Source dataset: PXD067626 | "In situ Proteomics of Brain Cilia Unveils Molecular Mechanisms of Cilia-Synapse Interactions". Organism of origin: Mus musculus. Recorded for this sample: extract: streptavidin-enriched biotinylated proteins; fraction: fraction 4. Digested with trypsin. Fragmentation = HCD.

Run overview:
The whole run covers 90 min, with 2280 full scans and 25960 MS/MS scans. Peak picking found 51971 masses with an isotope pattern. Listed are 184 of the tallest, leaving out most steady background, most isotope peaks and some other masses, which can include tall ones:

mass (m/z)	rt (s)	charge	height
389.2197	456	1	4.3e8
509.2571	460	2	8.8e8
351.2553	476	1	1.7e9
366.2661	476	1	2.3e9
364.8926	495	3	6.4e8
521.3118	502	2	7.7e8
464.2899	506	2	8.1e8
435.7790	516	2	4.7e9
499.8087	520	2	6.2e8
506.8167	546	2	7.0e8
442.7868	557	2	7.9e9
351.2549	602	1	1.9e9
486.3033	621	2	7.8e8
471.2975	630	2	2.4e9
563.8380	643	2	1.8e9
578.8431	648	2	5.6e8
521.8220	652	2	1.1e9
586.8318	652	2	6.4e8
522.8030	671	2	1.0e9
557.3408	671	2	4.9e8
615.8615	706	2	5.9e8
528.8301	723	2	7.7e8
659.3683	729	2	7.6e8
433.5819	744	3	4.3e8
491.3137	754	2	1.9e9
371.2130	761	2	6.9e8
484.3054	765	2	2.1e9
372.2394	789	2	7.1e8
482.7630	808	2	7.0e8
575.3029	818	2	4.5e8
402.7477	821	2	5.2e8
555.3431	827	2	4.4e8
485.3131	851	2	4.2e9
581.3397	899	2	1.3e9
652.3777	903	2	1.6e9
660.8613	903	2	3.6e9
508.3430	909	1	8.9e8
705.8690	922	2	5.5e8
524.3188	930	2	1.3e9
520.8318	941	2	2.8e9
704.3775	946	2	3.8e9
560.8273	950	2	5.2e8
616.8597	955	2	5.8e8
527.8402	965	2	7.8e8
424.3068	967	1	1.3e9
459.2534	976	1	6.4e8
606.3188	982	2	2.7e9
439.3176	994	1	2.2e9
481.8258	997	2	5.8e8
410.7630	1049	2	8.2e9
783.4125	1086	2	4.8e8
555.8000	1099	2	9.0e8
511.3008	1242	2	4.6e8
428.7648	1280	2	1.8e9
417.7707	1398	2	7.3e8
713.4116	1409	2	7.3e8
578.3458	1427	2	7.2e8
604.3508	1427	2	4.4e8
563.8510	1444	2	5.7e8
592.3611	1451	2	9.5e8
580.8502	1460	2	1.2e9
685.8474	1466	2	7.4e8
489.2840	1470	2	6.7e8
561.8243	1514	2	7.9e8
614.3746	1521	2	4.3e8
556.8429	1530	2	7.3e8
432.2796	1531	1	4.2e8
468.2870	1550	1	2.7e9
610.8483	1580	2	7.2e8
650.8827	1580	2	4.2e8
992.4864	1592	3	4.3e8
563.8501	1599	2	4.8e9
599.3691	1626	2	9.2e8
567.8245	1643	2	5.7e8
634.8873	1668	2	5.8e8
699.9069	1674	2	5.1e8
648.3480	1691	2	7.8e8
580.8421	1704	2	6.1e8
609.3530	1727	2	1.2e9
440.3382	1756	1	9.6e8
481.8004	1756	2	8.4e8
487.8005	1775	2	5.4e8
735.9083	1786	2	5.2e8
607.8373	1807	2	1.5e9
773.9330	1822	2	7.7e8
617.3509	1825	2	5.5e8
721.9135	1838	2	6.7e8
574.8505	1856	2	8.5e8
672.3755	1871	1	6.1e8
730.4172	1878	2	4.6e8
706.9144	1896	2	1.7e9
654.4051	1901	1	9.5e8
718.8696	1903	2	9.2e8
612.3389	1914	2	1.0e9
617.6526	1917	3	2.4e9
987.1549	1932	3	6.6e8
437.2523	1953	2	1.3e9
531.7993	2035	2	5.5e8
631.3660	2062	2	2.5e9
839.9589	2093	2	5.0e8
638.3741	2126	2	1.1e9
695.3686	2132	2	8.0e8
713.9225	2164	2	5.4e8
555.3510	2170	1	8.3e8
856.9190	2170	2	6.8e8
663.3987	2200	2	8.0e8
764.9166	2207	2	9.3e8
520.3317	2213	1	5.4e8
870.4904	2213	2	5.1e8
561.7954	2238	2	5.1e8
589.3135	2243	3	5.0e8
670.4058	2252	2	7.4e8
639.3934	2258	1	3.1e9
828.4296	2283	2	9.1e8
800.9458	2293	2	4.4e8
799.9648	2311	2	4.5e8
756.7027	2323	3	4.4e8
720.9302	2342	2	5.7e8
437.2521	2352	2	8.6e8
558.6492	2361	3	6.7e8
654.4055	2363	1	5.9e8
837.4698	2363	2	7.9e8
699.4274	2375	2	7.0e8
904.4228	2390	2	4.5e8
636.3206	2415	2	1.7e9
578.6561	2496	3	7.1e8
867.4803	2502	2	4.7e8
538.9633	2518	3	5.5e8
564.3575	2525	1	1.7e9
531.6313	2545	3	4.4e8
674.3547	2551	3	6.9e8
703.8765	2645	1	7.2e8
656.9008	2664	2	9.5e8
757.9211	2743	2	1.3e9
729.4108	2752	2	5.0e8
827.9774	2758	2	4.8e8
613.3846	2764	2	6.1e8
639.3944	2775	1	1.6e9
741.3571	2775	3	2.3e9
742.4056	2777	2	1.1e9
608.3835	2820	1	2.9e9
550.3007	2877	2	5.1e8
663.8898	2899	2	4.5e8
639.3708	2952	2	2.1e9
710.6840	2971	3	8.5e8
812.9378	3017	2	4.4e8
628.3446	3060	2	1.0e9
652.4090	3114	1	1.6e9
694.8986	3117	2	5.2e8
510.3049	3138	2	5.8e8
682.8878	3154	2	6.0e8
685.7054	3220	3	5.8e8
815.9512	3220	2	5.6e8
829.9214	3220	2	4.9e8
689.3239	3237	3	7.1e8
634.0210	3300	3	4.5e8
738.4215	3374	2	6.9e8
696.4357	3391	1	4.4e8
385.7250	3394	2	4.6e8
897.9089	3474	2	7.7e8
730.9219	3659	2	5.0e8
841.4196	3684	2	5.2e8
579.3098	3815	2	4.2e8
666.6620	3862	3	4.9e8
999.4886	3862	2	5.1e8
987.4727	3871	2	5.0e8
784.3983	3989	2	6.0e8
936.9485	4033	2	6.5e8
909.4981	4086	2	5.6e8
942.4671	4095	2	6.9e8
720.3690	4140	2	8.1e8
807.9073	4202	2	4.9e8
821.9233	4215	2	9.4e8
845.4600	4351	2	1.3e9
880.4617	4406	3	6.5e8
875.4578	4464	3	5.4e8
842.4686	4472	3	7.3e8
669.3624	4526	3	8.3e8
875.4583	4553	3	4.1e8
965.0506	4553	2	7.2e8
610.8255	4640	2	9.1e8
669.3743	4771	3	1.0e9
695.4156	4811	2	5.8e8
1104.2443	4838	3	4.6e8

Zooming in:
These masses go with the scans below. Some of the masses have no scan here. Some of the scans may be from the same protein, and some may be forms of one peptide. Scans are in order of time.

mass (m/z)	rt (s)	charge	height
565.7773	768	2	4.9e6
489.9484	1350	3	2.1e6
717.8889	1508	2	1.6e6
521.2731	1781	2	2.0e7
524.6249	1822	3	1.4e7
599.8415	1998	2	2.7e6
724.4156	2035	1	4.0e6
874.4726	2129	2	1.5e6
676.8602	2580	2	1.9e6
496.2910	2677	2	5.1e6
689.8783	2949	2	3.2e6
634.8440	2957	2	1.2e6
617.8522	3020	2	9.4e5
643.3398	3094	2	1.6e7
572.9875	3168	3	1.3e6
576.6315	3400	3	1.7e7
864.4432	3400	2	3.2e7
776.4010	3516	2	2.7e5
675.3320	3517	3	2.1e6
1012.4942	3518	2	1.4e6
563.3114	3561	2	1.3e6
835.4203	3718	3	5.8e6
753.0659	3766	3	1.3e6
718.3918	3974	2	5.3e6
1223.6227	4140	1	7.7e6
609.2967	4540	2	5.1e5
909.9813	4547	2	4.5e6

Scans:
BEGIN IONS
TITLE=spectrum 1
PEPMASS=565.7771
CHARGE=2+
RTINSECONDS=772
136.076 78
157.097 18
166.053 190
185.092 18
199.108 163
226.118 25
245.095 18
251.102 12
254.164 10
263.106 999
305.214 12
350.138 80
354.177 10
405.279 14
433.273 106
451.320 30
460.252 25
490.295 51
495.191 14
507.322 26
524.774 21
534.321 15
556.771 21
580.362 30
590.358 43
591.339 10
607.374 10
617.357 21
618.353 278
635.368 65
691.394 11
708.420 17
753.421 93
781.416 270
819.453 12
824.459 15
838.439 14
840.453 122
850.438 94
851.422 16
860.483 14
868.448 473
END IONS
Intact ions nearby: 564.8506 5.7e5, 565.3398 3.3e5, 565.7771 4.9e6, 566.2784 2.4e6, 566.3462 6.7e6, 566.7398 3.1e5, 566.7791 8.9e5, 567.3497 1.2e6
Sequence: [TMTpro]-QGQYSPM[Oxidation]
Assignment confidence: 0.99
Fragment annotation: y1+ = 166.05; y2+ = 263.11; y3+ = 350.14; b1+ = 433.27; b2+ = 490.30; b3+ = 618.35; b4+ = 781.42; b5+ = 868.45; y2-CH4SO+ = 199.11; y2-H2O+ = 245.10; y4-H2O+ = 495.19; b5-H2O+ = 850.44; b5-NH3+ = 851.42; a1+ = 405.28; a3+ = 590.36; a4+ = 753.42; a5+ = 840.45; prec-H2O++ = 556.77; internal SP-CO = 157.10; internal SP = 185.09; internal YS = 251.10; imm Y = 136.08; intact tag = 305.21

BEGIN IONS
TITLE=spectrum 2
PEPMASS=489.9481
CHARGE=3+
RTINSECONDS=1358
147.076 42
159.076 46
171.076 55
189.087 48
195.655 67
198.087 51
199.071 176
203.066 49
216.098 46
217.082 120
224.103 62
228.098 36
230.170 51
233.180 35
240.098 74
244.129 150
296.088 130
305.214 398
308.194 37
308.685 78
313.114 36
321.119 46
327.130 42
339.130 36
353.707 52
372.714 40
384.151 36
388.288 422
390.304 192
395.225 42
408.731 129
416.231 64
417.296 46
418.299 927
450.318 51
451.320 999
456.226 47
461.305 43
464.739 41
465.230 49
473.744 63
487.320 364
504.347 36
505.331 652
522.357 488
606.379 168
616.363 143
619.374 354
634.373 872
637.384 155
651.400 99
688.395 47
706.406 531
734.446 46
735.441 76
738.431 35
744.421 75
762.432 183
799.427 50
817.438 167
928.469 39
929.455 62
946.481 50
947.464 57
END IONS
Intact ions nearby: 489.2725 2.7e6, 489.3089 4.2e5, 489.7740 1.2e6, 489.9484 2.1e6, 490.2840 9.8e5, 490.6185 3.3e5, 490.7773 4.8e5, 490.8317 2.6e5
Sequence: [TMTpro]-ISEQS[Dehydrated]DAK[TMTpro]
Assignment confidence: 0.85
Fragment annotation: y1+ = 451.32; y2+ = 522.36; y3+ = 637.38; y4+ = 706.41; y4++ = 353.71; b1+ = 418.30; b2+ = 505.33; b3+ = 634.37; b4+ = 762.43; b6+ = 946.48; y2-H2O+ = 504.35; y3-H2O+ = 619.37; y4-H2O+ = 688.40; y5-NH3+ = 817.44; y5-H2O++ = 408.73; y6-NH3++ = 473.74; b2-H2O+ = 487.32; b3-H2O+ = 616.36; b4-H2O+ = 744.42; b6-H2O+ = 928.47; b6-NH3+ = 929.46; a1+ = 390.30; a3+ = 606.38; internal SE-CO = 189.09; internal QS[Dehydrated] = 198.09; internal SE-H2O = 199.07; internal SE = 217.08; internal QS[Dehydrated]D = 313.11; internal EQS[Dehydrated] = 327.13; internal QS[Dehydrated]DA = 384.15; intact tag = 305.21

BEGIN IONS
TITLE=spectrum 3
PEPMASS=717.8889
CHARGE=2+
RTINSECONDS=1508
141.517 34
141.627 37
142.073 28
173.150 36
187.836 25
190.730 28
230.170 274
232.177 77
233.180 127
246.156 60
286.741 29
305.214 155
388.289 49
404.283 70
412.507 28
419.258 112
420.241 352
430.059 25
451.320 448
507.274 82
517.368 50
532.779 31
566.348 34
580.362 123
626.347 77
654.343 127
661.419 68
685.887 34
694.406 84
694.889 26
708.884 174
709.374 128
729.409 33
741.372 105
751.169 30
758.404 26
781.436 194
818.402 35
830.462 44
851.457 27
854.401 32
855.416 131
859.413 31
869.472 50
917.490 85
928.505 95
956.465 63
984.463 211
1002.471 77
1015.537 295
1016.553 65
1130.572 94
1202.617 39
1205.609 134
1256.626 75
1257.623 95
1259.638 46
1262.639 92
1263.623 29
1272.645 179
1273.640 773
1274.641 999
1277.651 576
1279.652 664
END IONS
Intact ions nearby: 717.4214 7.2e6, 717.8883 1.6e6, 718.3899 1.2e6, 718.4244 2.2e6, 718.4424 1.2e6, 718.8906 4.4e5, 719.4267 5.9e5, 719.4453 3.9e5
Sequence: [TMTpro]-DSFSNEK[TMTpro]
Assignment confidence: 0.99
Fragment annotation: y1+ = 451.32; y2+ = 580.36; y3+ = 694.41; y4+ = 781.44; y5+ = 928.51; y6+ = 1015.54; b1+ = 420.24; b2+ = 507.27; b3+ = 654.34; b4+ = 741.37; b5+ = 855.42; b6+ = 984.46; a3+ = 626.35; a6+ = 956.47; prec-H2O++ = 708.88; prec-NH3++ = 709.37; intact tag = 305.21

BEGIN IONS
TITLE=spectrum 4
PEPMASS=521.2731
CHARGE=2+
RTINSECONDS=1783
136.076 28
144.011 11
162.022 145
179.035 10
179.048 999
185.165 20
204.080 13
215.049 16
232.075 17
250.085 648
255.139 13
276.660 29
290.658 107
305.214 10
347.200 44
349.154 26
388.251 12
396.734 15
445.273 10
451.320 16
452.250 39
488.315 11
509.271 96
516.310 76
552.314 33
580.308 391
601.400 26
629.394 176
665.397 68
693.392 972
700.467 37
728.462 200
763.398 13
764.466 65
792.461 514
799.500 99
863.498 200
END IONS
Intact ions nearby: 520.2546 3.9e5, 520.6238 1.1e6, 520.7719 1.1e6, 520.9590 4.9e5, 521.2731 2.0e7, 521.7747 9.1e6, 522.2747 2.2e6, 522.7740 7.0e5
Sequence: [TMTpro]-M[Oxidation]VAAVAC[Carbamidomethyl]
Assignment confidence: 0.95
Fragment annotation: y1+ = 179.05; y2+ = 250.09; y3+ = 349.15; b1+ = 452.25; b4+ = 693.39; b5+ = 792.46; b6+ = 863.50; y2-H2O+ = 232.08; b4-CH4SO+ = 629.39; b5-CH4SO+ = 728.46; b6-CH4SO+ = 799.50; a4+ = 665.40; a5+ = 764.47; intact tag = 305.21

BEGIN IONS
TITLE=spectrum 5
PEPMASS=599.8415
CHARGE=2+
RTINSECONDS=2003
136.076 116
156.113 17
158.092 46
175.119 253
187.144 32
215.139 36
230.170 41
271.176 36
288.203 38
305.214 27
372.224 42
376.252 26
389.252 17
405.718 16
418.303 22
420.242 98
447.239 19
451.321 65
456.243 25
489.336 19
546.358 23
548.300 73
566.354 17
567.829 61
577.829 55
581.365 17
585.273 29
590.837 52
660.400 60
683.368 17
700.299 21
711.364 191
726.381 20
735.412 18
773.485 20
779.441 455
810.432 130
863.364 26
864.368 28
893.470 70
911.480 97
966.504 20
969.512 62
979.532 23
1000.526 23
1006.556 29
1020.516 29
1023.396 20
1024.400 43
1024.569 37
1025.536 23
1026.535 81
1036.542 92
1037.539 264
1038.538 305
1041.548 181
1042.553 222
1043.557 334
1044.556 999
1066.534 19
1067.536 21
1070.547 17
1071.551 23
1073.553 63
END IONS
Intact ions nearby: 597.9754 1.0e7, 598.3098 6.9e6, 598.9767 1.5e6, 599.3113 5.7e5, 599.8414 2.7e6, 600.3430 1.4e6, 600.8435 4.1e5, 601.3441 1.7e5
Sequence: [TMTpro]-DGSFVTLR
Assignment confidence: 0.70
Fragment annotation: y1+ = 175.12; y2+ = 288.20; y3+ = 389.25; y7+ = 779.44; b1+ = 420.24; b4+ = 711.36; b5+ = 810.43; b6+ = 911.48; b7+ = 1024.57; y1-NH3+ = 158.09; y2-NH3+ = 271.18; y3-NH3+ = 372.22; b6-H2O+ = 893.47; b7-H2O+ = 1006.56; a4+ = 683.37; prec-H2O++ = 590.84; intact tag = 305.21

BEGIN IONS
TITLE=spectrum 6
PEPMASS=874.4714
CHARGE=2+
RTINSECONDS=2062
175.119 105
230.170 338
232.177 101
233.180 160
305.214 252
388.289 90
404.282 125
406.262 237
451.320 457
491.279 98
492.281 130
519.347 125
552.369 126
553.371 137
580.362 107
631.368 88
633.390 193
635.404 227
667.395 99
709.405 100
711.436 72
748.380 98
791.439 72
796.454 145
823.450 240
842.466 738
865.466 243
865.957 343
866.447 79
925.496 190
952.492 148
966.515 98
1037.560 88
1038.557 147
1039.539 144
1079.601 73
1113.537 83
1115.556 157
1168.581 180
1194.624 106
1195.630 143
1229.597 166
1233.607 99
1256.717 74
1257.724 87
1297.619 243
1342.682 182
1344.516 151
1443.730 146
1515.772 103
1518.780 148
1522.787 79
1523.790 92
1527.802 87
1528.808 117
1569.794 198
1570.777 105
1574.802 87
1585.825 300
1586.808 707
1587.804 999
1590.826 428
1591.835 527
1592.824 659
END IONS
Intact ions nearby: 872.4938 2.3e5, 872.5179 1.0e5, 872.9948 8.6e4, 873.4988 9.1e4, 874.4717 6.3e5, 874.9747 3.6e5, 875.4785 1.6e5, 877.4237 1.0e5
Sequence: [TMTpro]-TLNYENEEK[TMTpro]
Assignment confidence: 0.99
Fragment annotation: y1+ = 451.32; y2+ = 580.36; y3+ = 709.41; y4+ = 823.45; y5+ = 952.49; y6+ = 1115.56; y7+ = 1229.60; y8+ = 1342.68; b1+ = 406.26; b2+ = 519.35; b3+ = 633.39; b4+ = 796.45; b5+ = 925.50; b6+ = 1039.54; b7+ = 1168.58; b8+ = 1297.62; prec-H2O++ = 865.47; prec-NH3++ = 865.96; intact tag = 305.21

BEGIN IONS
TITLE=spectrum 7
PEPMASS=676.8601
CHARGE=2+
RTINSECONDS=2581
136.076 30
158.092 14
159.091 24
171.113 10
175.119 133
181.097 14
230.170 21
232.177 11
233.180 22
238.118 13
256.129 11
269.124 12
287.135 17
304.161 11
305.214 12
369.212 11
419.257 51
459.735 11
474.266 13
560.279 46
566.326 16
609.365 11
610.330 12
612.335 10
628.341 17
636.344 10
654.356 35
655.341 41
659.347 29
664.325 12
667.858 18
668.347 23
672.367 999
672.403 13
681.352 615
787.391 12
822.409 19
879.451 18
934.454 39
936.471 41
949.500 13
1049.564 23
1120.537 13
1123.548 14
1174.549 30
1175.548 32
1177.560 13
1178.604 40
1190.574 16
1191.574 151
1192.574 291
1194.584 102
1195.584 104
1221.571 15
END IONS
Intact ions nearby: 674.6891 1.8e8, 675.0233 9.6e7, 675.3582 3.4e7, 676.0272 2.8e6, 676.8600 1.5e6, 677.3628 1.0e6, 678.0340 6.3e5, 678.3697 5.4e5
Sequence: [TMTpro]-NFDPTGLER
Assignment confidence: 0.99
Fragment annotation: y1+ = 175.12; y2+ = 304.16; y4+ = 474.27; y6+ = 672.37; y7+ = 787.39; y8+ = 934.45; b1+ = 419.26; b2+ = 566.33; b3+ = 681.35; b5+ = 879.45; b6+ = 936.47; b7+ = 1049.56; b8+ = 1178.60; y1-NH3+ = 158.09; y2-NH3+ = 287.14; y6-H2O+ = 654.36; y6-NH3+ = 655.34; b3-NH3+ = 664.33; prec-H2O++ = 667.86; prec-NH3++ = 668.35; internal GL = 171.11; internal PTG-H2O = 238.12; internal PTG = 256.13; internal PTGL = 369.21; intact tag = 305.21

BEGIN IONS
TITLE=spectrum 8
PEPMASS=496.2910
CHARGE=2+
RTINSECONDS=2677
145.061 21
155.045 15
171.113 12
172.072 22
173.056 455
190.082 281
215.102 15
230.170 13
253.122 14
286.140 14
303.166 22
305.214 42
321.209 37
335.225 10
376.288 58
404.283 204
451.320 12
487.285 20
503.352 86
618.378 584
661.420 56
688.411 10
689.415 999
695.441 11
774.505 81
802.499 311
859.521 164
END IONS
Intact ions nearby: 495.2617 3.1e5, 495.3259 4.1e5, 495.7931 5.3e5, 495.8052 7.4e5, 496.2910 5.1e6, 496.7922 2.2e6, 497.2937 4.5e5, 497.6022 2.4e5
Sequence: [TMTpro]-VVDALGN
Assignment confidence: 0.99
Fragment annotation: y2+ = 190.08; y3+ = 303.17; b1+ = 404.28; b2+ = 503.35; b3+ = 618.38; b4+ = 689.42; b5+ = 802.50; b6+ = 859.52; y2-H2O+ = 172.07; y2-NH3+ = 173.06; y3-NH3+ = 286.14; a1+ = 376.29; a4+ = 661.42; a5+ = 774.51; prec-H2O++ = 487.29; internal LG = 171.11; internal VD = 215.10; intact tag = 305.21

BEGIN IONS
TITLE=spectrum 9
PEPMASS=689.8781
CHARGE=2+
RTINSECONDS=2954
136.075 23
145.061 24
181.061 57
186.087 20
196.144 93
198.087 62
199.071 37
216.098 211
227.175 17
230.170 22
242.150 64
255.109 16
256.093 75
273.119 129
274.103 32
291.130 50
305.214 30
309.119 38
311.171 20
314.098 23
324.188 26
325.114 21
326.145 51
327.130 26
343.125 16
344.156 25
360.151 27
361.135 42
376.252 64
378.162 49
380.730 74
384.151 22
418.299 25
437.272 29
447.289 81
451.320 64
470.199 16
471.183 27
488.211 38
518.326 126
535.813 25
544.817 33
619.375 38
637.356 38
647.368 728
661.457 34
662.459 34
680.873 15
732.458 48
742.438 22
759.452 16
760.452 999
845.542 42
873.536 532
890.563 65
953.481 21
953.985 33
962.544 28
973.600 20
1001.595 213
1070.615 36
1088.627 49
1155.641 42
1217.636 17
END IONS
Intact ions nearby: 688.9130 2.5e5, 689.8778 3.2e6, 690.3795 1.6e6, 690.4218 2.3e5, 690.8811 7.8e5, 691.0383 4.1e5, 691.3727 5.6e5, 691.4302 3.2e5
Sequence: [TMTpro]-AAAELLQSQGS
Assignment confidence: 0.99
Fragment annotation: y3+ = 291.13; y4+ = 378.16; b1+ = 376.25; b2+ = 447.29; b3+ = 518.33; b4+ = 647.37; b5+ = 760.45; b6+ = 873.54; b7+ = 1001.60; b8+ = 1088.63; y2-H2O+ = 145.06; y3-H2O+ = 273.12; y3-NH3+ = 274.10; y4-H2O+ = 360.15; y4-NH3+ = 361.14; y5-H2O+ = 488.21; b5-H2O+ = 742.44; b8-H2O+ = 1070.62; a4+ = 619.38; a5+ = 732.46; a6+ = 845.54; a7+ = 973.60; prec-H2O++ = 680.87; internal QG = 186.09; internal QS-H2O = 198.09; internal QS = 216.10; internal LL = 227.18; internal LQ = 242.15; internal QSQ-H2O = 326.15; internal QSQ = 344.16; intact tag = 305.21

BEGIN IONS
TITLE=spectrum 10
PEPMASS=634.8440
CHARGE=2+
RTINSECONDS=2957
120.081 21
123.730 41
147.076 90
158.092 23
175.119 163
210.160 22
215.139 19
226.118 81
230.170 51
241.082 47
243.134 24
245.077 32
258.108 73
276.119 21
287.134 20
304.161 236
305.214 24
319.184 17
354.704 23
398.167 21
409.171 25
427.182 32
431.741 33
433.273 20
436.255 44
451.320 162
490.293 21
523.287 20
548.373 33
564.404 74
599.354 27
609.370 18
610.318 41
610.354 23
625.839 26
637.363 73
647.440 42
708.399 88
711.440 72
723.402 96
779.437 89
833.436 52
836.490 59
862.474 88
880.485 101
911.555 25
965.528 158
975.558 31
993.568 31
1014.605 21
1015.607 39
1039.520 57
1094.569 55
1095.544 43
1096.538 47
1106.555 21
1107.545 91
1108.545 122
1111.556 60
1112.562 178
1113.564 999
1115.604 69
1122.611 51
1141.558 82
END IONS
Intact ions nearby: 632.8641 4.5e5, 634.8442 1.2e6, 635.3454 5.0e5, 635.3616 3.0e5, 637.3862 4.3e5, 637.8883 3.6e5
Sequence: [TMTpro]-MSSILEER
Assignment confidence: 0.99
Fragment annotation: y1+ = 175.12; y2+ = 304.16; y7+ = 833.44; b1+ = 436.26; b2+ = 523.29; b3+ = 610.32; b4+ = 723.40; b5+ = 836.49; b6+ = 965.53; b7+ = 1094.57; y1-NH3+ = 158.09; y2-NH3+ = 287.13; prec-H2O++ = 625.84; intact tag = 305.21

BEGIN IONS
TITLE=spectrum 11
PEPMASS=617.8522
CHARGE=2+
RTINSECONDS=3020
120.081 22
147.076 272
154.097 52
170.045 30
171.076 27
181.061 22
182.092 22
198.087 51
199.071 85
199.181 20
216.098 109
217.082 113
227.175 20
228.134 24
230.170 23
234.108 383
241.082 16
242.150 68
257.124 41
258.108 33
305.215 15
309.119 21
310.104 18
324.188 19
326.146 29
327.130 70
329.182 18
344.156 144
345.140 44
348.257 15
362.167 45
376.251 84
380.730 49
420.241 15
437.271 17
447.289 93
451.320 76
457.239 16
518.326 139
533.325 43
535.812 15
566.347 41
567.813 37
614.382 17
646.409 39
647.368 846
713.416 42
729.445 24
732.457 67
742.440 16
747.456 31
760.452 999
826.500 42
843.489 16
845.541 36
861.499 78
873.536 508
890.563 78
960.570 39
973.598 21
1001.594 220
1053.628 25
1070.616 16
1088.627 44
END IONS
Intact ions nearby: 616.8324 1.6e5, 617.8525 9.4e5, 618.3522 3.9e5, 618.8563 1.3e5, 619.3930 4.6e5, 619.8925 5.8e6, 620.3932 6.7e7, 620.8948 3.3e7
Relative to scan 9, this peptide measures about 144.05 Da lighter. Recurring here: scan 9's b1+, b2+, b3+, b4+, b5+, b6+, b7+ and b8+. Moved by the same mass: that scan's y3+ to 147.08 (y1+ here), y4+ to 234.11 (y2+ here).
Sequence: [TMTpro]-AAAELLQSQ
Assignment confidence: 0.99
Fragment annotation: y1+ = 147.08; y2+ = 234.11; y3+ = 362.17; b1+ = 376.25; b2+ = 447.29; b3+ = 518.33; b4+ = 647.37; b5+ = 760.45; b6+ = 873.54; b7+ = 1001.59; b8+ = 1088.63; y2-H2O+ = 216.10; y2-NH3+ = 217.08; y3-H2O+ = 344.16; y3-NH3+ = 345.14; y4-H2O+ = 457.24; b5-H2O+ = 742.44; b8-H2O+ = 1070.62; a1+ = 348.26; a5+ = 732.46; a6+ = 845.54; a7+ = 973.60; internal LL-CO = 199.18; internal LL = 227.18; internal LQ = 242.15; internal LQS = 329.18; intact tag = 305.22

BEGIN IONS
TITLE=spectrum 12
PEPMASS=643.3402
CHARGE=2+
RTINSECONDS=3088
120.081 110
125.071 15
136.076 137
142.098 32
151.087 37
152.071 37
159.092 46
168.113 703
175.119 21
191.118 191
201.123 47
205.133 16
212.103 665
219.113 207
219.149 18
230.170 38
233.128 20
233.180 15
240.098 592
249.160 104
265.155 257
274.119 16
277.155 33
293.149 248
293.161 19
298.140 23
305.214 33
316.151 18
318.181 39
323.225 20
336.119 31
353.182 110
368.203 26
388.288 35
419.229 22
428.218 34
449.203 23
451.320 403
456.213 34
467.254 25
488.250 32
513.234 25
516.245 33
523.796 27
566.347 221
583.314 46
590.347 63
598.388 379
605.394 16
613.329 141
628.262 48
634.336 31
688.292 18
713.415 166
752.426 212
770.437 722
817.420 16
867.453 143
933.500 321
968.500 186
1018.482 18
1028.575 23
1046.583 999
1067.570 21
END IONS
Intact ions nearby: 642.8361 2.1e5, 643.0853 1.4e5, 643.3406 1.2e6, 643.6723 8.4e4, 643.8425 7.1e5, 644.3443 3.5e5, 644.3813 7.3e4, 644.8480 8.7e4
Sequence: AFVTDWDK[TMTpro]
Assignment confidence: 0.99
Fragment annotation: y1+ = 451.32; y2+ = 566.35; y3+ = 752.43; y4+ = 867.45; y5+ = 968.50; y6+ = 1067.57; b2+ = 219.11; b3+ = 318.18; b4+ = 419.23; b5-H2O+ = 516.25; a2+ = 191.12; prec-H2O++ = 634.34; internal VTD-H2O = 298.14; internal VTD = 316.15; imm F = 120.08; imm W = 159.09; intact tag = 305.21

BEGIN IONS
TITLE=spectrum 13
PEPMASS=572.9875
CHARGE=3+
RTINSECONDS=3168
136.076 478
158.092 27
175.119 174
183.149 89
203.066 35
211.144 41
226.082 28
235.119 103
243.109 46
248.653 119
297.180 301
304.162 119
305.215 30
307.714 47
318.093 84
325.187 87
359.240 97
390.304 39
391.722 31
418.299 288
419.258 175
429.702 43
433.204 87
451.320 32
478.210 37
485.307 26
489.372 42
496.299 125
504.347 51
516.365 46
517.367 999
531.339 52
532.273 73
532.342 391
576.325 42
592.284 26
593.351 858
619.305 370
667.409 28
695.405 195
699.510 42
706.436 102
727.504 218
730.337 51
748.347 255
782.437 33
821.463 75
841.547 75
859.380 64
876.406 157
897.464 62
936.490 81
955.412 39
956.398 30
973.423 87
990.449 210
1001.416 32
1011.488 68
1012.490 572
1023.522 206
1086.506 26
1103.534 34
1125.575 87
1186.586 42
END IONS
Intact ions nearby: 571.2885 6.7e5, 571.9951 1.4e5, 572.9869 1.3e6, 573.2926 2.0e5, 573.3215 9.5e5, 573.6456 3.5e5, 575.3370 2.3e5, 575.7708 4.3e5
Sequence: [TMTpro]-LVPLNQESVEER
Assignment confidence: 0.99
Fragment annotation: y1+ = 175.12; y2+ = 304.16; y3+ = 433.20; y4+ = 532.27; y5+ = 619.31; y6+ = 748.35; y7+ = 876.41; y8+ = 990.45; y9+ = 1103.53; b1+ = 418.30; b2+ = 517.37; b4+ = 727.50; b5+ = 841.55; y1-NH3+ = 158.09; y6-H2O+ = 730.34; y7-NH3+ = 859.38; y7-H2O++ = 429.70; y8-NH3+ = 973.42; y9-NH3+ = 1086.51; y10-NH3++ = 592.28; a1+ = 390.30; a2+ = 489.37; a4+ = 699.51; internal PL-CO = 183.15; internal PL = 211.14; internal NQ = 243.11; internal PLN = 325.19; intact tag = 305.22
Apparently also in the isolation window: [TMTpro]-NLYSDDIPHALR/3 at m/z 573.31, with y3+ = 359.24; y4+ = 496.30; b2+ = 532.34; y5+ = 593.35; b3+ = 695.41; y6+ = 706.44; b4+ = 782.44; y7+ = 821.46; b5+ = 897.46; y8+ = 936.49; b6+ = 1012.49; y9+ = 1023.52; b7+ = 1125.58; y10+ = 1186.59

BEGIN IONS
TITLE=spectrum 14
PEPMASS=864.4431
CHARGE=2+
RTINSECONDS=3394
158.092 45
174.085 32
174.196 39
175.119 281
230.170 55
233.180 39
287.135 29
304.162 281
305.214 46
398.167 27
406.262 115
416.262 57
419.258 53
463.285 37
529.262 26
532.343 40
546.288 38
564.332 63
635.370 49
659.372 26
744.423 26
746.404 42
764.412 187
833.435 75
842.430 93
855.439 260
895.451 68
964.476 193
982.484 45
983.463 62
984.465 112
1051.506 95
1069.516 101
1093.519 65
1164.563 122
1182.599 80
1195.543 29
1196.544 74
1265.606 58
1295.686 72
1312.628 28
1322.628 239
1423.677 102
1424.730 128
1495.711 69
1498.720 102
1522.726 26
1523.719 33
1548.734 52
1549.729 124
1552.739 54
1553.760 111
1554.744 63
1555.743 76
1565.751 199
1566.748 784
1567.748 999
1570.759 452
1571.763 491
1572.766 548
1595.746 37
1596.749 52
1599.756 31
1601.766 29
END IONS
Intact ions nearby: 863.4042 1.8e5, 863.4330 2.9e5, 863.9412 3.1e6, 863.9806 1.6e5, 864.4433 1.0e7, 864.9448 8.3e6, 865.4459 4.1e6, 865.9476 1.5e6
Compared with scan 10, this peptide measures about 459.20 Da heavier. Recurring here: scan 10's y1+, y2+ and y7+. Moved by the same mass: that scan's b1+ to 895.45 (b6+ here), b2+ to 982.48 (b7+ here), b3+ to 1069.52 (b8+ here), b4+ to 1182.60 (b9+ here), b5+ to 1295.69 (b10+ here).
Sequence: [TMTpro]-TGTAEMSSILEER
Assignment confidence: 0.99
Fragment annotation: y1+ = 175.12; y2+ = 304.16; y4+ = 546.29; y5+ = 659.37; y6+ = 746.40; y7+ = 833.44; y8+ = 964.48; y9+ = 1093.52; y10+ = 1164.56; y11+ = 1265.61; y12+ = 1322.63; b1+ = 406.26; b2+ = 463.29; b3+ = 564.33; b4+ = 635.37; b5+ = 764.41; b6+ = 895.45; b7+ = 982.48; b8+ = 1069.52; b9+ = 1182.60; b10+ = 1295.69; b11+ = 1424.73; b12+ = 1553.76; y1-NH3+ = 158.09; y2-NH3+ = 287.14; y4-NH3+ = 529.26; b8-H2O+ = 1051.51; prec-H2O++ = 855.44; intact tag = 305.21

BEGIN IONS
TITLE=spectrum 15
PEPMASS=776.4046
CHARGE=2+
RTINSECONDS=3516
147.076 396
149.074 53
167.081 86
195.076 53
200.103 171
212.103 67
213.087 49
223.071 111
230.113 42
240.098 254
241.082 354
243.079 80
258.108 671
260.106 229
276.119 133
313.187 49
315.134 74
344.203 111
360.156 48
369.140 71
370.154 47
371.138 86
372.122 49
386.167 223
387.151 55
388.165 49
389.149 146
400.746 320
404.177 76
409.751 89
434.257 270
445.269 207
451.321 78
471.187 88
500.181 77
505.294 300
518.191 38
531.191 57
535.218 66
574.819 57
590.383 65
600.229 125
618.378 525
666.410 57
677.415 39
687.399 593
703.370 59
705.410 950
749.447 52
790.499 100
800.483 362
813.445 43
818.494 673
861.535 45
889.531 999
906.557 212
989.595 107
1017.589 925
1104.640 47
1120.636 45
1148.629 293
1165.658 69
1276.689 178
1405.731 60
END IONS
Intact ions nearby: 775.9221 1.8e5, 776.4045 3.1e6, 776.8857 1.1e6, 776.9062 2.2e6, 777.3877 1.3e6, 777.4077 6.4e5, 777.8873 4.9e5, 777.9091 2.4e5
Sequence: [TMTpro]-EALSLAQMQEQ
Assignment confidence: 0.99
Fragment annotation: y1+ = 147.08; y2+ = 276.12; y3+ = 404.18; y4+ = 535.22; b1+ = 434.26; b2+ = 505.29; b3+ = 618.38; b4+ = 705.41; b5+ = 818.49; b6+ = 889.53; b7+ = 1017.59; b8+ = 1148.63; b9+ = 1276.69; b10+ = 1405.73; y2-H2O+ = 258.11; y3-H2O+ = 386.17; y3-NH3+ = 387.15; y4-NH3+ = 518.19; b4-H2O+ = 687.40; b5-H2O+ = 800.48; a3+ = 590.38; a4+ = 677.42; a5+ = 790.50; a6+ = 861.54; a7+ = 989.60; a8+ = 1120.64; internal AQ = 200.10; internal QM = 260.11; internal LAQ = 313.19; internal MQE-H2O = 371.14; internal QMQ = 388.17; internal MQE = 389.15

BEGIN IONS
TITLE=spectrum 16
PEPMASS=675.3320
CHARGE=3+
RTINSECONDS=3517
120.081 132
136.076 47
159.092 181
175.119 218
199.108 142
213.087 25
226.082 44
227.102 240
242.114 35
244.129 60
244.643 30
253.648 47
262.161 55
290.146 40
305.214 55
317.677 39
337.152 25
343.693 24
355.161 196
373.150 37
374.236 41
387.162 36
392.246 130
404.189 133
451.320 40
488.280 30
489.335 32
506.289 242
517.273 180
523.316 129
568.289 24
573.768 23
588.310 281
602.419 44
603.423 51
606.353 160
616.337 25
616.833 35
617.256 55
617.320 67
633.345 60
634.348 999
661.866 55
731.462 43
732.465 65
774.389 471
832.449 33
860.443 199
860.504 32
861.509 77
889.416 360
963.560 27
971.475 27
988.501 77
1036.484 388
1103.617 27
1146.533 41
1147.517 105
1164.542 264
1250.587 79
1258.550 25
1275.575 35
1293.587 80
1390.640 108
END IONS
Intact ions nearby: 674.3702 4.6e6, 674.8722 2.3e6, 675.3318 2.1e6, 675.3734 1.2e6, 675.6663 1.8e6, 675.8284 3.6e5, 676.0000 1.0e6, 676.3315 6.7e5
Sequence: [TMTpro]-SNQPEQFDWAINDR
Assignment confidence: 0.99
Fragment annotation: y1+ = 175.12; y2+ = 290.15; y3+ = 404.19; y4+ = 517.27; y5+ = 588.31; y6+ = 774.39; y7+ = 889.42; y8+ = 1036.48; y9+ = 1164.54; y10+ = 1293.59; y11+ = 1390.64; b1+ = 392.25; b2+ = 506.29; b3+ = 634.35; b5+ = 860.44; b6+ = 988.50; b8+ = 1250.59; y3-NH3+ = 387.16; y9-H2O+ = 1146.53; y9-NH3+ = 1147.52; y9-H2O++ = 573.77; y10-H2O+ = 1275.58; b2-H2O+ = 488.28; b3-H2O+ = 616.34; b3-NH3+ = 617.32; b6-NH3+ = 971.48; a3+ = 606.35; a5+ = 832.45; internal PE-CO = 199.11; internal PE = 227.10; internal QPE-H2O = 337.15; internal QPE = 355.16; internal DWA = 373.15; internal PEQFD = 617.26; imm F = 120.08; imm W = 159.09; intact tag = 305.21

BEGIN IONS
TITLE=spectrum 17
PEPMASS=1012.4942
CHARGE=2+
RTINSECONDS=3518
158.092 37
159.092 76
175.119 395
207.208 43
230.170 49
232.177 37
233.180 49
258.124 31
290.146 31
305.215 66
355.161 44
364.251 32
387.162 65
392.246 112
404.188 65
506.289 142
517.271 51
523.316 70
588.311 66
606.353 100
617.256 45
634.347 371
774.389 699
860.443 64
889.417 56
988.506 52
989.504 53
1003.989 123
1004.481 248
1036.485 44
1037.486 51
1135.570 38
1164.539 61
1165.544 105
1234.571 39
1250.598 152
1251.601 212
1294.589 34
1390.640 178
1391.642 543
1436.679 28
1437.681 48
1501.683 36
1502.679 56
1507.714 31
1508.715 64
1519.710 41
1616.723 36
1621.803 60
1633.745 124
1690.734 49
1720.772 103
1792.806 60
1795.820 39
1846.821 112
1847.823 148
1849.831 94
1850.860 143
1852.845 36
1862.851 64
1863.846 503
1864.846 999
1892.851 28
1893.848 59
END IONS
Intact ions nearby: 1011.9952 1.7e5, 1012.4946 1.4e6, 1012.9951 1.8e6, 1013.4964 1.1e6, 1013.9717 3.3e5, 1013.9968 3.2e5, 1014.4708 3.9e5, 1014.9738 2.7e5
The same neutral mass as scan 16, in a different charge state and at about the same time. Shared peaks include that scan's y3+, y4+, y5+, y6+, y7+, y8+, y9+ and y11+.
Sequence: [TMTpro]-SNQPEQFDWAINDR
Assignment confidence: 0.99
Fragment annotation: y1+ = 175.12; y2+ = 290.15; y3+ = 404.19; y4+ = 517.27; y5+ = 588.31; y6+ = 774.39; y7+ = 889.42; y8+ = 1036.49; y9+ = 1164.54; y11+ = 1390.64; b1+ = 392.25; b2+ = 506.29; b3+ = 634.35; b5+ = 860.44; b6+ = 988.51; b7+ = 1135.57; b8+ = 1250.60; b9+ = 1436.68; b10+ = 1507.71; y1-NH3+ = 158.09; y3-NH3+ = 387.16; y12-NH3+ = 1501.68; a1+ = 364.25; a3+ = 606.35; prec-NH3++ = 1003.99; internal WA = 258.12; internal QPE = 355.16; internal PEQFD = 617.26; imm W = 159.09; intact tag = 305.22; b6+ M+1 = 989.50; prec-NH3++ M+1 = 1004.48; y8+ M+1 = 1037.49; b8+ M+1 = 1251.60; b9+ M+1 = 1437.68; y12-NH3+ M+1 = 1502.68

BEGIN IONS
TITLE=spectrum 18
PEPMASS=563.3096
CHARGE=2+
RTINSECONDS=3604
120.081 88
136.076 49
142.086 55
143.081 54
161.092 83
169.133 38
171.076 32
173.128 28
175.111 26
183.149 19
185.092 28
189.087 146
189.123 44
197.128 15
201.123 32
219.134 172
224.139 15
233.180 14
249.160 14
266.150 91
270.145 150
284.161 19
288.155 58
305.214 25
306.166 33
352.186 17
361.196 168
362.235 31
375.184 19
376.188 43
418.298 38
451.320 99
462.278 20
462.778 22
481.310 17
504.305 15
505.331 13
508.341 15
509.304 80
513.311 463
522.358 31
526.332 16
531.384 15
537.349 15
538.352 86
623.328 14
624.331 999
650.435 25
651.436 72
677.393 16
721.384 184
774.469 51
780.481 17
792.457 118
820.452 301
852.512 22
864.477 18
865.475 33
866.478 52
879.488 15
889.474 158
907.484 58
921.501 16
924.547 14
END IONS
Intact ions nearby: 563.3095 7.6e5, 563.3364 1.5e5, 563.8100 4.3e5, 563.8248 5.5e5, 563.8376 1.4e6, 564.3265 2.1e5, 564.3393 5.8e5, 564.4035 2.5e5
Sequence: [TMTpro]-GFDPVSTV
Assignment confidence: 0.99
Fragment annotation: y2+ = 219.13; y3+ = 306.17; b1+ = 362.24; b2+ = 509.30; b3+ = 624.33; b4+ = 721.38; b5+ = 820.45; b6+ = 907.48; y2-H2O+ = 201.12; y3-H2O+ = 288.16; b6-H2O+ = 889.47; a2+ = 481.31; a5+ = 792.46; a6+ = 879.49; internal ST-CO = 161.09; internal PV-CO = 169.13; internal ST-H2O = 171.08; internal ST = 189.09; internal PV = 197.13; internal PVS-H2O = 266.15; internal PVS = 284.16; imm F = 120.08; intact tag = 305.21

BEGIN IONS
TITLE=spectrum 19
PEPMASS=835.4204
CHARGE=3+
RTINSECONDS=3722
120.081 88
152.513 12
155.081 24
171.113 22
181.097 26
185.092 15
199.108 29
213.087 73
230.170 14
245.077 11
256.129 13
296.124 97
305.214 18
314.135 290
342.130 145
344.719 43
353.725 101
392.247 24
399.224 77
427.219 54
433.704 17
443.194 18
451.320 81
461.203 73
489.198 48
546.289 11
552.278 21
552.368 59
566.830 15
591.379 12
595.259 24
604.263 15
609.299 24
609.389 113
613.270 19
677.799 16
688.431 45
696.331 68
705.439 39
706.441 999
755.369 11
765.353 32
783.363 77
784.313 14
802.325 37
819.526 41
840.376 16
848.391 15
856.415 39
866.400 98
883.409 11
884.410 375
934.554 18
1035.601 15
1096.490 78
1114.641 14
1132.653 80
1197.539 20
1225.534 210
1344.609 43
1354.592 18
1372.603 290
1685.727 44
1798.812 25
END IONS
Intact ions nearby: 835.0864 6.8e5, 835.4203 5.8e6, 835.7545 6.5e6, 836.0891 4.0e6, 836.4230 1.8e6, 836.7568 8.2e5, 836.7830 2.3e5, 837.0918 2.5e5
Sequence: [TMTpro]-SC[Carbamidomethyl]GSSTPDEFPTDIPGTK[TMTpro]
Assignment confidence: 0.99
Fragment annotation: y1+ = 451.32; y2+ = 552.37; y3+ = 609.39; y4+ = 706.44; y4++ = 353.73; y5+ = 819.53; y6+ = 934.55; y7+ = 1035.60; y8+ = 1132.65; y8++ = 566.83; b1+ = 392.25; b2+ = 552.28; b3+ = 609.30; b4+ = 696.33; b5+ = 783.36; b6+ = 884.41; b8+ = 1096.49; b9+ = 1225.53; b10+ = 1372.60; b13+ = 1685.73; b14+ = 1798.81; y3-H2O+ = 591.38; y4-H2O+ = 688.43; y4-H2O++ = 344.72; y8-H2O+ = 1114.64; b5-H2O+ = 765.35; b6-H2O+ = 866.40; b10-H2O+ = 1354.59; a5+ = 755.37; a6+ = 856.42; a9+ = 1197.54; a10+ = 1344.61; internal PG = 155.08; internal TP-CO = 171.11; internal TP-H2O = 181.10; internal PD-CO = 185.09; internal TP = 199.11; internal PD = 213.09; internal DE = 245.08; internal PGT = 256.13; internal TPD-H2O = 296.12; internal TPD = 314.14; internal PDE = 342.13; internal PTDI = 427.22; internal FPTD = 461.20; internal PDEF = 489.20; imm F = 120.08; intact tag = 305.21

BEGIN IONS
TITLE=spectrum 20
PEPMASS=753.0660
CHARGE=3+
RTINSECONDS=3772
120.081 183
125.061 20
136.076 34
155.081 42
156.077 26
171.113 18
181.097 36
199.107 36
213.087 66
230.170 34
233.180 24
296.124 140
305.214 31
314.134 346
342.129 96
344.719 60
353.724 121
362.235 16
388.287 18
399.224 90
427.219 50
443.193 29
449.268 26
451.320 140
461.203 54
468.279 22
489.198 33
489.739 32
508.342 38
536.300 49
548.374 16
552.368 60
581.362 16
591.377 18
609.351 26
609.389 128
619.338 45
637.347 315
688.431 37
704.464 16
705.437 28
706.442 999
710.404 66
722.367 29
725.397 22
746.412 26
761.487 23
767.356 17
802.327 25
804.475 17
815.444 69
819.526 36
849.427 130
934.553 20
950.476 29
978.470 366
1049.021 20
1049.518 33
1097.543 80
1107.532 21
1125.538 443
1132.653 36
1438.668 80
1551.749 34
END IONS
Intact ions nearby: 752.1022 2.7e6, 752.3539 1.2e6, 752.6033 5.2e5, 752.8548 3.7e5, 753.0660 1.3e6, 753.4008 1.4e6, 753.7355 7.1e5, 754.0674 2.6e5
Against scan 19, this peptide measures about 247.06 Da lighter. Shared peaks include scan 19's y1+, y2+, y3+, y4+, y4++, y5+, y6+ and y8+. Moved by the same mass: scan 19's b3+ to 362.24 (b1+ here), b4+ to 449.27 (b2+ here), b5+ to 536.30 (b3+ here), b6+ to 637.35 (b4+ here), b8+ to 849.43 (b6+ here).
Sequence: [TMTpro]-GSSTPDEFPTDIPGTK[TMTpro]
Assignment confidence: 0.99
Fragment annotation: y1+ = 451.32; y2+ = 552.37; y3+ = 609.39; y4+ = 706.44; y4++ = 353.72; y5+ = 819.53; y6+ = 934.55; y8+ = 1132.65; b1+ = 362.24; b2+ = 449.27; b3+ = 536.30; b4+ = 637.35; b6+ = 849.43; b7+ = 978.47; b8+ = 1125.54; b11+ = 1438.67; b12+ = 1551.75; y3-H2O+ = 591.38; y4-H2O+ = 688.43; y4-H2O++ = 344.72; b4-H2O+ = 619.34; b8-H2O+ = 1107.53; a4+ = 609.35; a7+ = 950.48; a8+ = 1097.54; internal PG = 155.08; internal TP-CO = 171.11; internal TP-H2O = 181.10; internal TP = 199.11; internal PD = 213.09; internal TPD-H2O = 296.12; internal TPD = 314.13; internal PDE = 342.13; internal PTDI = 427.22; internal FPTD = 461.20; internal PDEF = 489.20; imm F = 120.08; intact tag = 305.21

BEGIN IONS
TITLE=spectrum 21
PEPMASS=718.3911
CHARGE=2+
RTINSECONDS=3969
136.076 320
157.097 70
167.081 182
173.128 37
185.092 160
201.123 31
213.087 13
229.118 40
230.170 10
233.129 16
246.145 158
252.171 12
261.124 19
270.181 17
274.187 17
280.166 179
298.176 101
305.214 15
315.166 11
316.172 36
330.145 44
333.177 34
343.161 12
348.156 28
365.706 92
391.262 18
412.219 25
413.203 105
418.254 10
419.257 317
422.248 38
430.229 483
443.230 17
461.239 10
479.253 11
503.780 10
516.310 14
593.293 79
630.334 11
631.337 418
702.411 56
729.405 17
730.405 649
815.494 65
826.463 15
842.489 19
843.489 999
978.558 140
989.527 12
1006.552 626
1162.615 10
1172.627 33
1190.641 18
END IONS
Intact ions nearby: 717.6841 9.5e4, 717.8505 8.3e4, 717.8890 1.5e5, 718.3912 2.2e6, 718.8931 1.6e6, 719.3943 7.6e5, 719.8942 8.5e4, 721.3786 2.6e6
Sequence: [TMTpro]-NPDVLYPSLN
Assignment confidence: 0.99
Fragment annotation: y2+ = 246.15; y3+ = 333.18; y4+ = 430.23; y5+ = 593.29; b1+ = 419.26; b2+ = 516.31; b3+ = 631.34; b4+ = 730.41; b5+ = 843.49; b6+ = 1006.55; b8+ = 1190.64; y2-NH3+ = 229.12; y3-H2O+ = 315.17; y4-H2O+ = 412.22; y4-NH3+ = 413.20; b5-NH3+ = 826.46; b6-NH3+ = 989.53; b8-H2O+ = 1172.63; a1+ = 391.26; a4+ = 702.41; a5+ = 815.49; a6+ = 978.56; internal PS-CO = 157.10; internal PS-H2O = 167.08; internal SL-CO = 173.13; internal PS = 185.09; internal SL = 201.12; internal PD = 213.09; internal YP-CO = 233.13; internal YP = 261.12; internal PSL-H2O = 280.17; internal PSL = 298.18; internal YPS-H2O = 330.15; internal YPS = 348.16; internal LYPS = 461.24; imm Y = 136.08; intact tag = 305.21

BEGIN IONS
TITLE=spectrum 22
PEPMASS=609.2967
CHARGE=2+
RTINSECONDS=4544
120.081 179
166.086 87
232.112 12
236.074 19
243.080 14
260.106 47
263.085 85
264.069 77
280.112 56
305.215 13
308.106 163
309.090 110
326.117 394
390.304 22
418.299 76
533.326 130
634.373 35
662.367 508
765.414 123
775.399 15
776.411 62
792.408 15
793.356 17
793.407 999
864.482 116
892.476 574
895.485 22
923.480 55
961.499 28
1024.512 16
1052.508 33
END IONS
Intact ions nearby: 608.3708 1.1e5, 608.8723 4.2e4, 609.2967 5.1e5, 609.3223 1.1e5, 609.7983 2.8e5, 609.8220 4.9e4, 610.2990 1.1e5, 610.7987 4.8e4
Sequence: [TMTpro]-IDEMVC[Carbamidomethyl]F
Assignment confidence: 0.99
Fragment annotation: y1+ = 166.09; y2+ = 326.12; b1+ = 418.30; b2+ = 533.33; b3+ = 662.37; b4+ = 793.41; b5+ = 892.48; b6+ = 1052.51; y2-H2O+ = 308.11; b4-H2O+ = 775.40; a1+ = 390.30; a3+ = 634.37; a4+ = 765.41; a5+ = 864.48; a6+ = 1024.51; internal VC[Carbamidomethyl]-CO = 232.11; internal VC[Carbamidomethyl] = 260.11; imm F = 120.08; intact tag = 305.22

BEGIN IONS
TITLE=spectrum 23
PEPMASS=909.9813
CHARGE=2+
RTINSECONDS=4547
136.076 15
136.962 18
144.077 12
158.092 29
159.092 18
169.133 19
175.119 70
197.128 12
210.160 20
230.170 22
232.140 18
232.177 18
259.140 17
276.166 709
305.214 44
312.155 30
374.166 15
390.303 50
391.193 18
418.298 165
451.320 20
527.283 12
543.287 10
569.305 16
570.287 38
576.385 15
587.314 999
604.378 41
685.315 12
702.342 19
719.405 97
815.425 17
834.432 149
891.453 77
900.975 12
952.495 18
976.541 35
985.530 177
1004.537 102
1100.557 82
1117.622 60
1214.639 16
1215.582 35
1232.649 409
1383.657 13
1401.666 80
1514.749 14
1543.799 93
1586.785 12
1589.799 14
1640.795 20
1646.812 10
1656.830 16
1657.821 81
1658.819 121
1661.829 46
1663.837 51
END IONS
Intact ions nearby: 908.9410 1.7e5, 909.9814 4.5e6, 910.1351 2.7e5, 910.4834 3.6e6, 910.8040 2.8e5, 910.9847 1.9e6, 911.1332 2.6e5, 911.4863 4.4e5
Sequence: [TMTpro]-LWDDGIIDPVDTR
Assignment confidence: 0.99
Fragment annotation: y1+ = 175.12; y2+ = 276.17; y3+ = 391.19; y5+ = 587.31; y6+ = 702.34; y7+ = 815.43; y9+ = 985.53; y10+ = 1100.56; y11+ = 1215.58; y12+ = 1401.67; b1+ = 418.30; b2+ = 604.38; b3+ = 719.41; b4+ = 834.43; b5+ = 891.45; b6+ = 1004.54; b7+ = 1117.62; b8+ = 1232.65; b11+ = 1543.80; y1-NH3+ = 158.09; y2-NH3+ = 259.14; y3-NH3+ = 374.17; y5-H2O+ = 569.31; y5-NH3+ = 570.29; y6-NH3+ = 685.32; y12-H2O+ = 1383.66; b8-H2O+ = 1214.64; a1+ = 390.30; a2+ = 576.39; a6+ = 976.54; prec-H2O++ = 900.98; internal PV-CO = 169.13; internal PV = 197.13; internal DPV = 312.16; imm W = 159.09; intact tag = 305.21

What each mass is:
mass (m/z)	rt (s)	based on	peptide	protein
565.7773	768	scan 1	[TMTpro]-QGQYSPM[Oxidation]	Atp5f1a
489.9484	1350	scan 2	[TMTpro]-ISEQS[Dehydrated]DAK[TMTpro]	Atp5f1a
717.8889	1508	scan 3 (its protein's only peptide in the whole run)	[TMTpro]-DSFSNEK[TMTpro]	Atrn (rests on one peptide)
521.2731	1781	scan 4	[TMTpro]-M[Oxidation]VAAVAC[Carbamidomethyl]	Mccc2
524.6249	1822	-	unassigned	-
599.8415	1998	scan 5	[TMTpro]-DGSFVTLR (uncertain)	-
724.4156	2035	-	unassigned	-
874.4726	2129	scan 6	[TMTpro]-TLNYENEEK[TMTpro]	Vwa5a
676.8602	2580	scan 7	[TMTpro]-NFDPTGLER	Atad3a
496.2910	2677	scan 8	[TMTpro]-VVDALGN	Atp5f1a
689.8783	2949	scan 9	[TMTpro]-AAAELLQSQGS	Septin6
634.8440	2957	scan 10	[TMTpro]-MSSILEER	Atp5f1a
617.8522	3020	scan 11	[TMTpro]-AAAELLQSQ	Septin6
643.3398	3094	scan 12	AFVTDWDK[TMTpro]	Atad3a
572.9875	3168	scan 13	[TMTpro]-LVPLNQESVEER	Nup93
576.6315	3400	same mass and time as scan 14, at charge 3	[TMTpro]-TGTAEMSSILEER	Atp5f1a
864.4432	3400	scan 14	[TMTpro]-TGTAEMSSILEER	Atp5f1a
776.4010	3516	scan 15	[TMTpro]-EALSLAQMQEQ	Atad3a
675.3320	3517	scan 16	[TMTpro]-SNQPEQFDWAINDR	Atad3a
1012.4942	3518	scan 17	[TMTpro]-SNQPEQFDWAINDR	Atad3a
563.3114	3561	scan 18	[TMTpro]-GFDPVSTV	Stxbp3
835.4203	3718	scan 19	[TMTpro]-SC[Carbamidomethyl]GSSTPDEFPTDIPGTK[TMTpro]	Eif2s3x
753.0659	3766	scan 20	[TMTpro]-GSSTPDEFPTDIPGTK[TMTpro]	Eif2s3x
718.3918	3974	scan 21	[TMTpro]-NPDVLYPSLN	Alg2
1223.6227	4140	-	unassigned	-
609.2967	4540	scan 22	[TMTpro]-IDEMVC[Carbamidomethyl]F	Atad3a
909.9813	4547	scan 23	[TMTpro]-LWDDGIIDPVDTR	Mccc2

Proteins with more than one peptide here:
- Scans 1, 2, 8, 10 and 14: 5 peptides of ATP synthase F(1) complex subunit alpha, mitochondrial (Atp5f1a, Q03265). These scans cover residues 46-58, 150-156, 473-479 and 532-539 of its 553 residues.
- Scans 4 and 23: 2 peptides of Methylcrotonoyl-CoA carboxylase beta chain, mitochondrial (Mccc2, Q3ULD5). These scans cover residues 425-431 and 526-538 of its 563 residues.
- Scans 7, 12, 15, 16, 17 and 22: 5 peptides of ATPase family AAA domain-containing protein 3A (Atad3a, Q925I1). These scans cover residues 48-56, 72-82, 238-245 and 452-472 of its 591 residues.
- Scans 9 and 11: 2 peptides of Septin-6 (Septin6, Q9R1T4). These scans cover residues 401-411 of its 434 residues.
- Scans 19 and 20: 2 peptides of Eukaryotic translation initiation factor 2 subunit 3, X-linked (Eif2s3x, Q9Z0N1). These scans cover residues 104-121 of its 472 residues.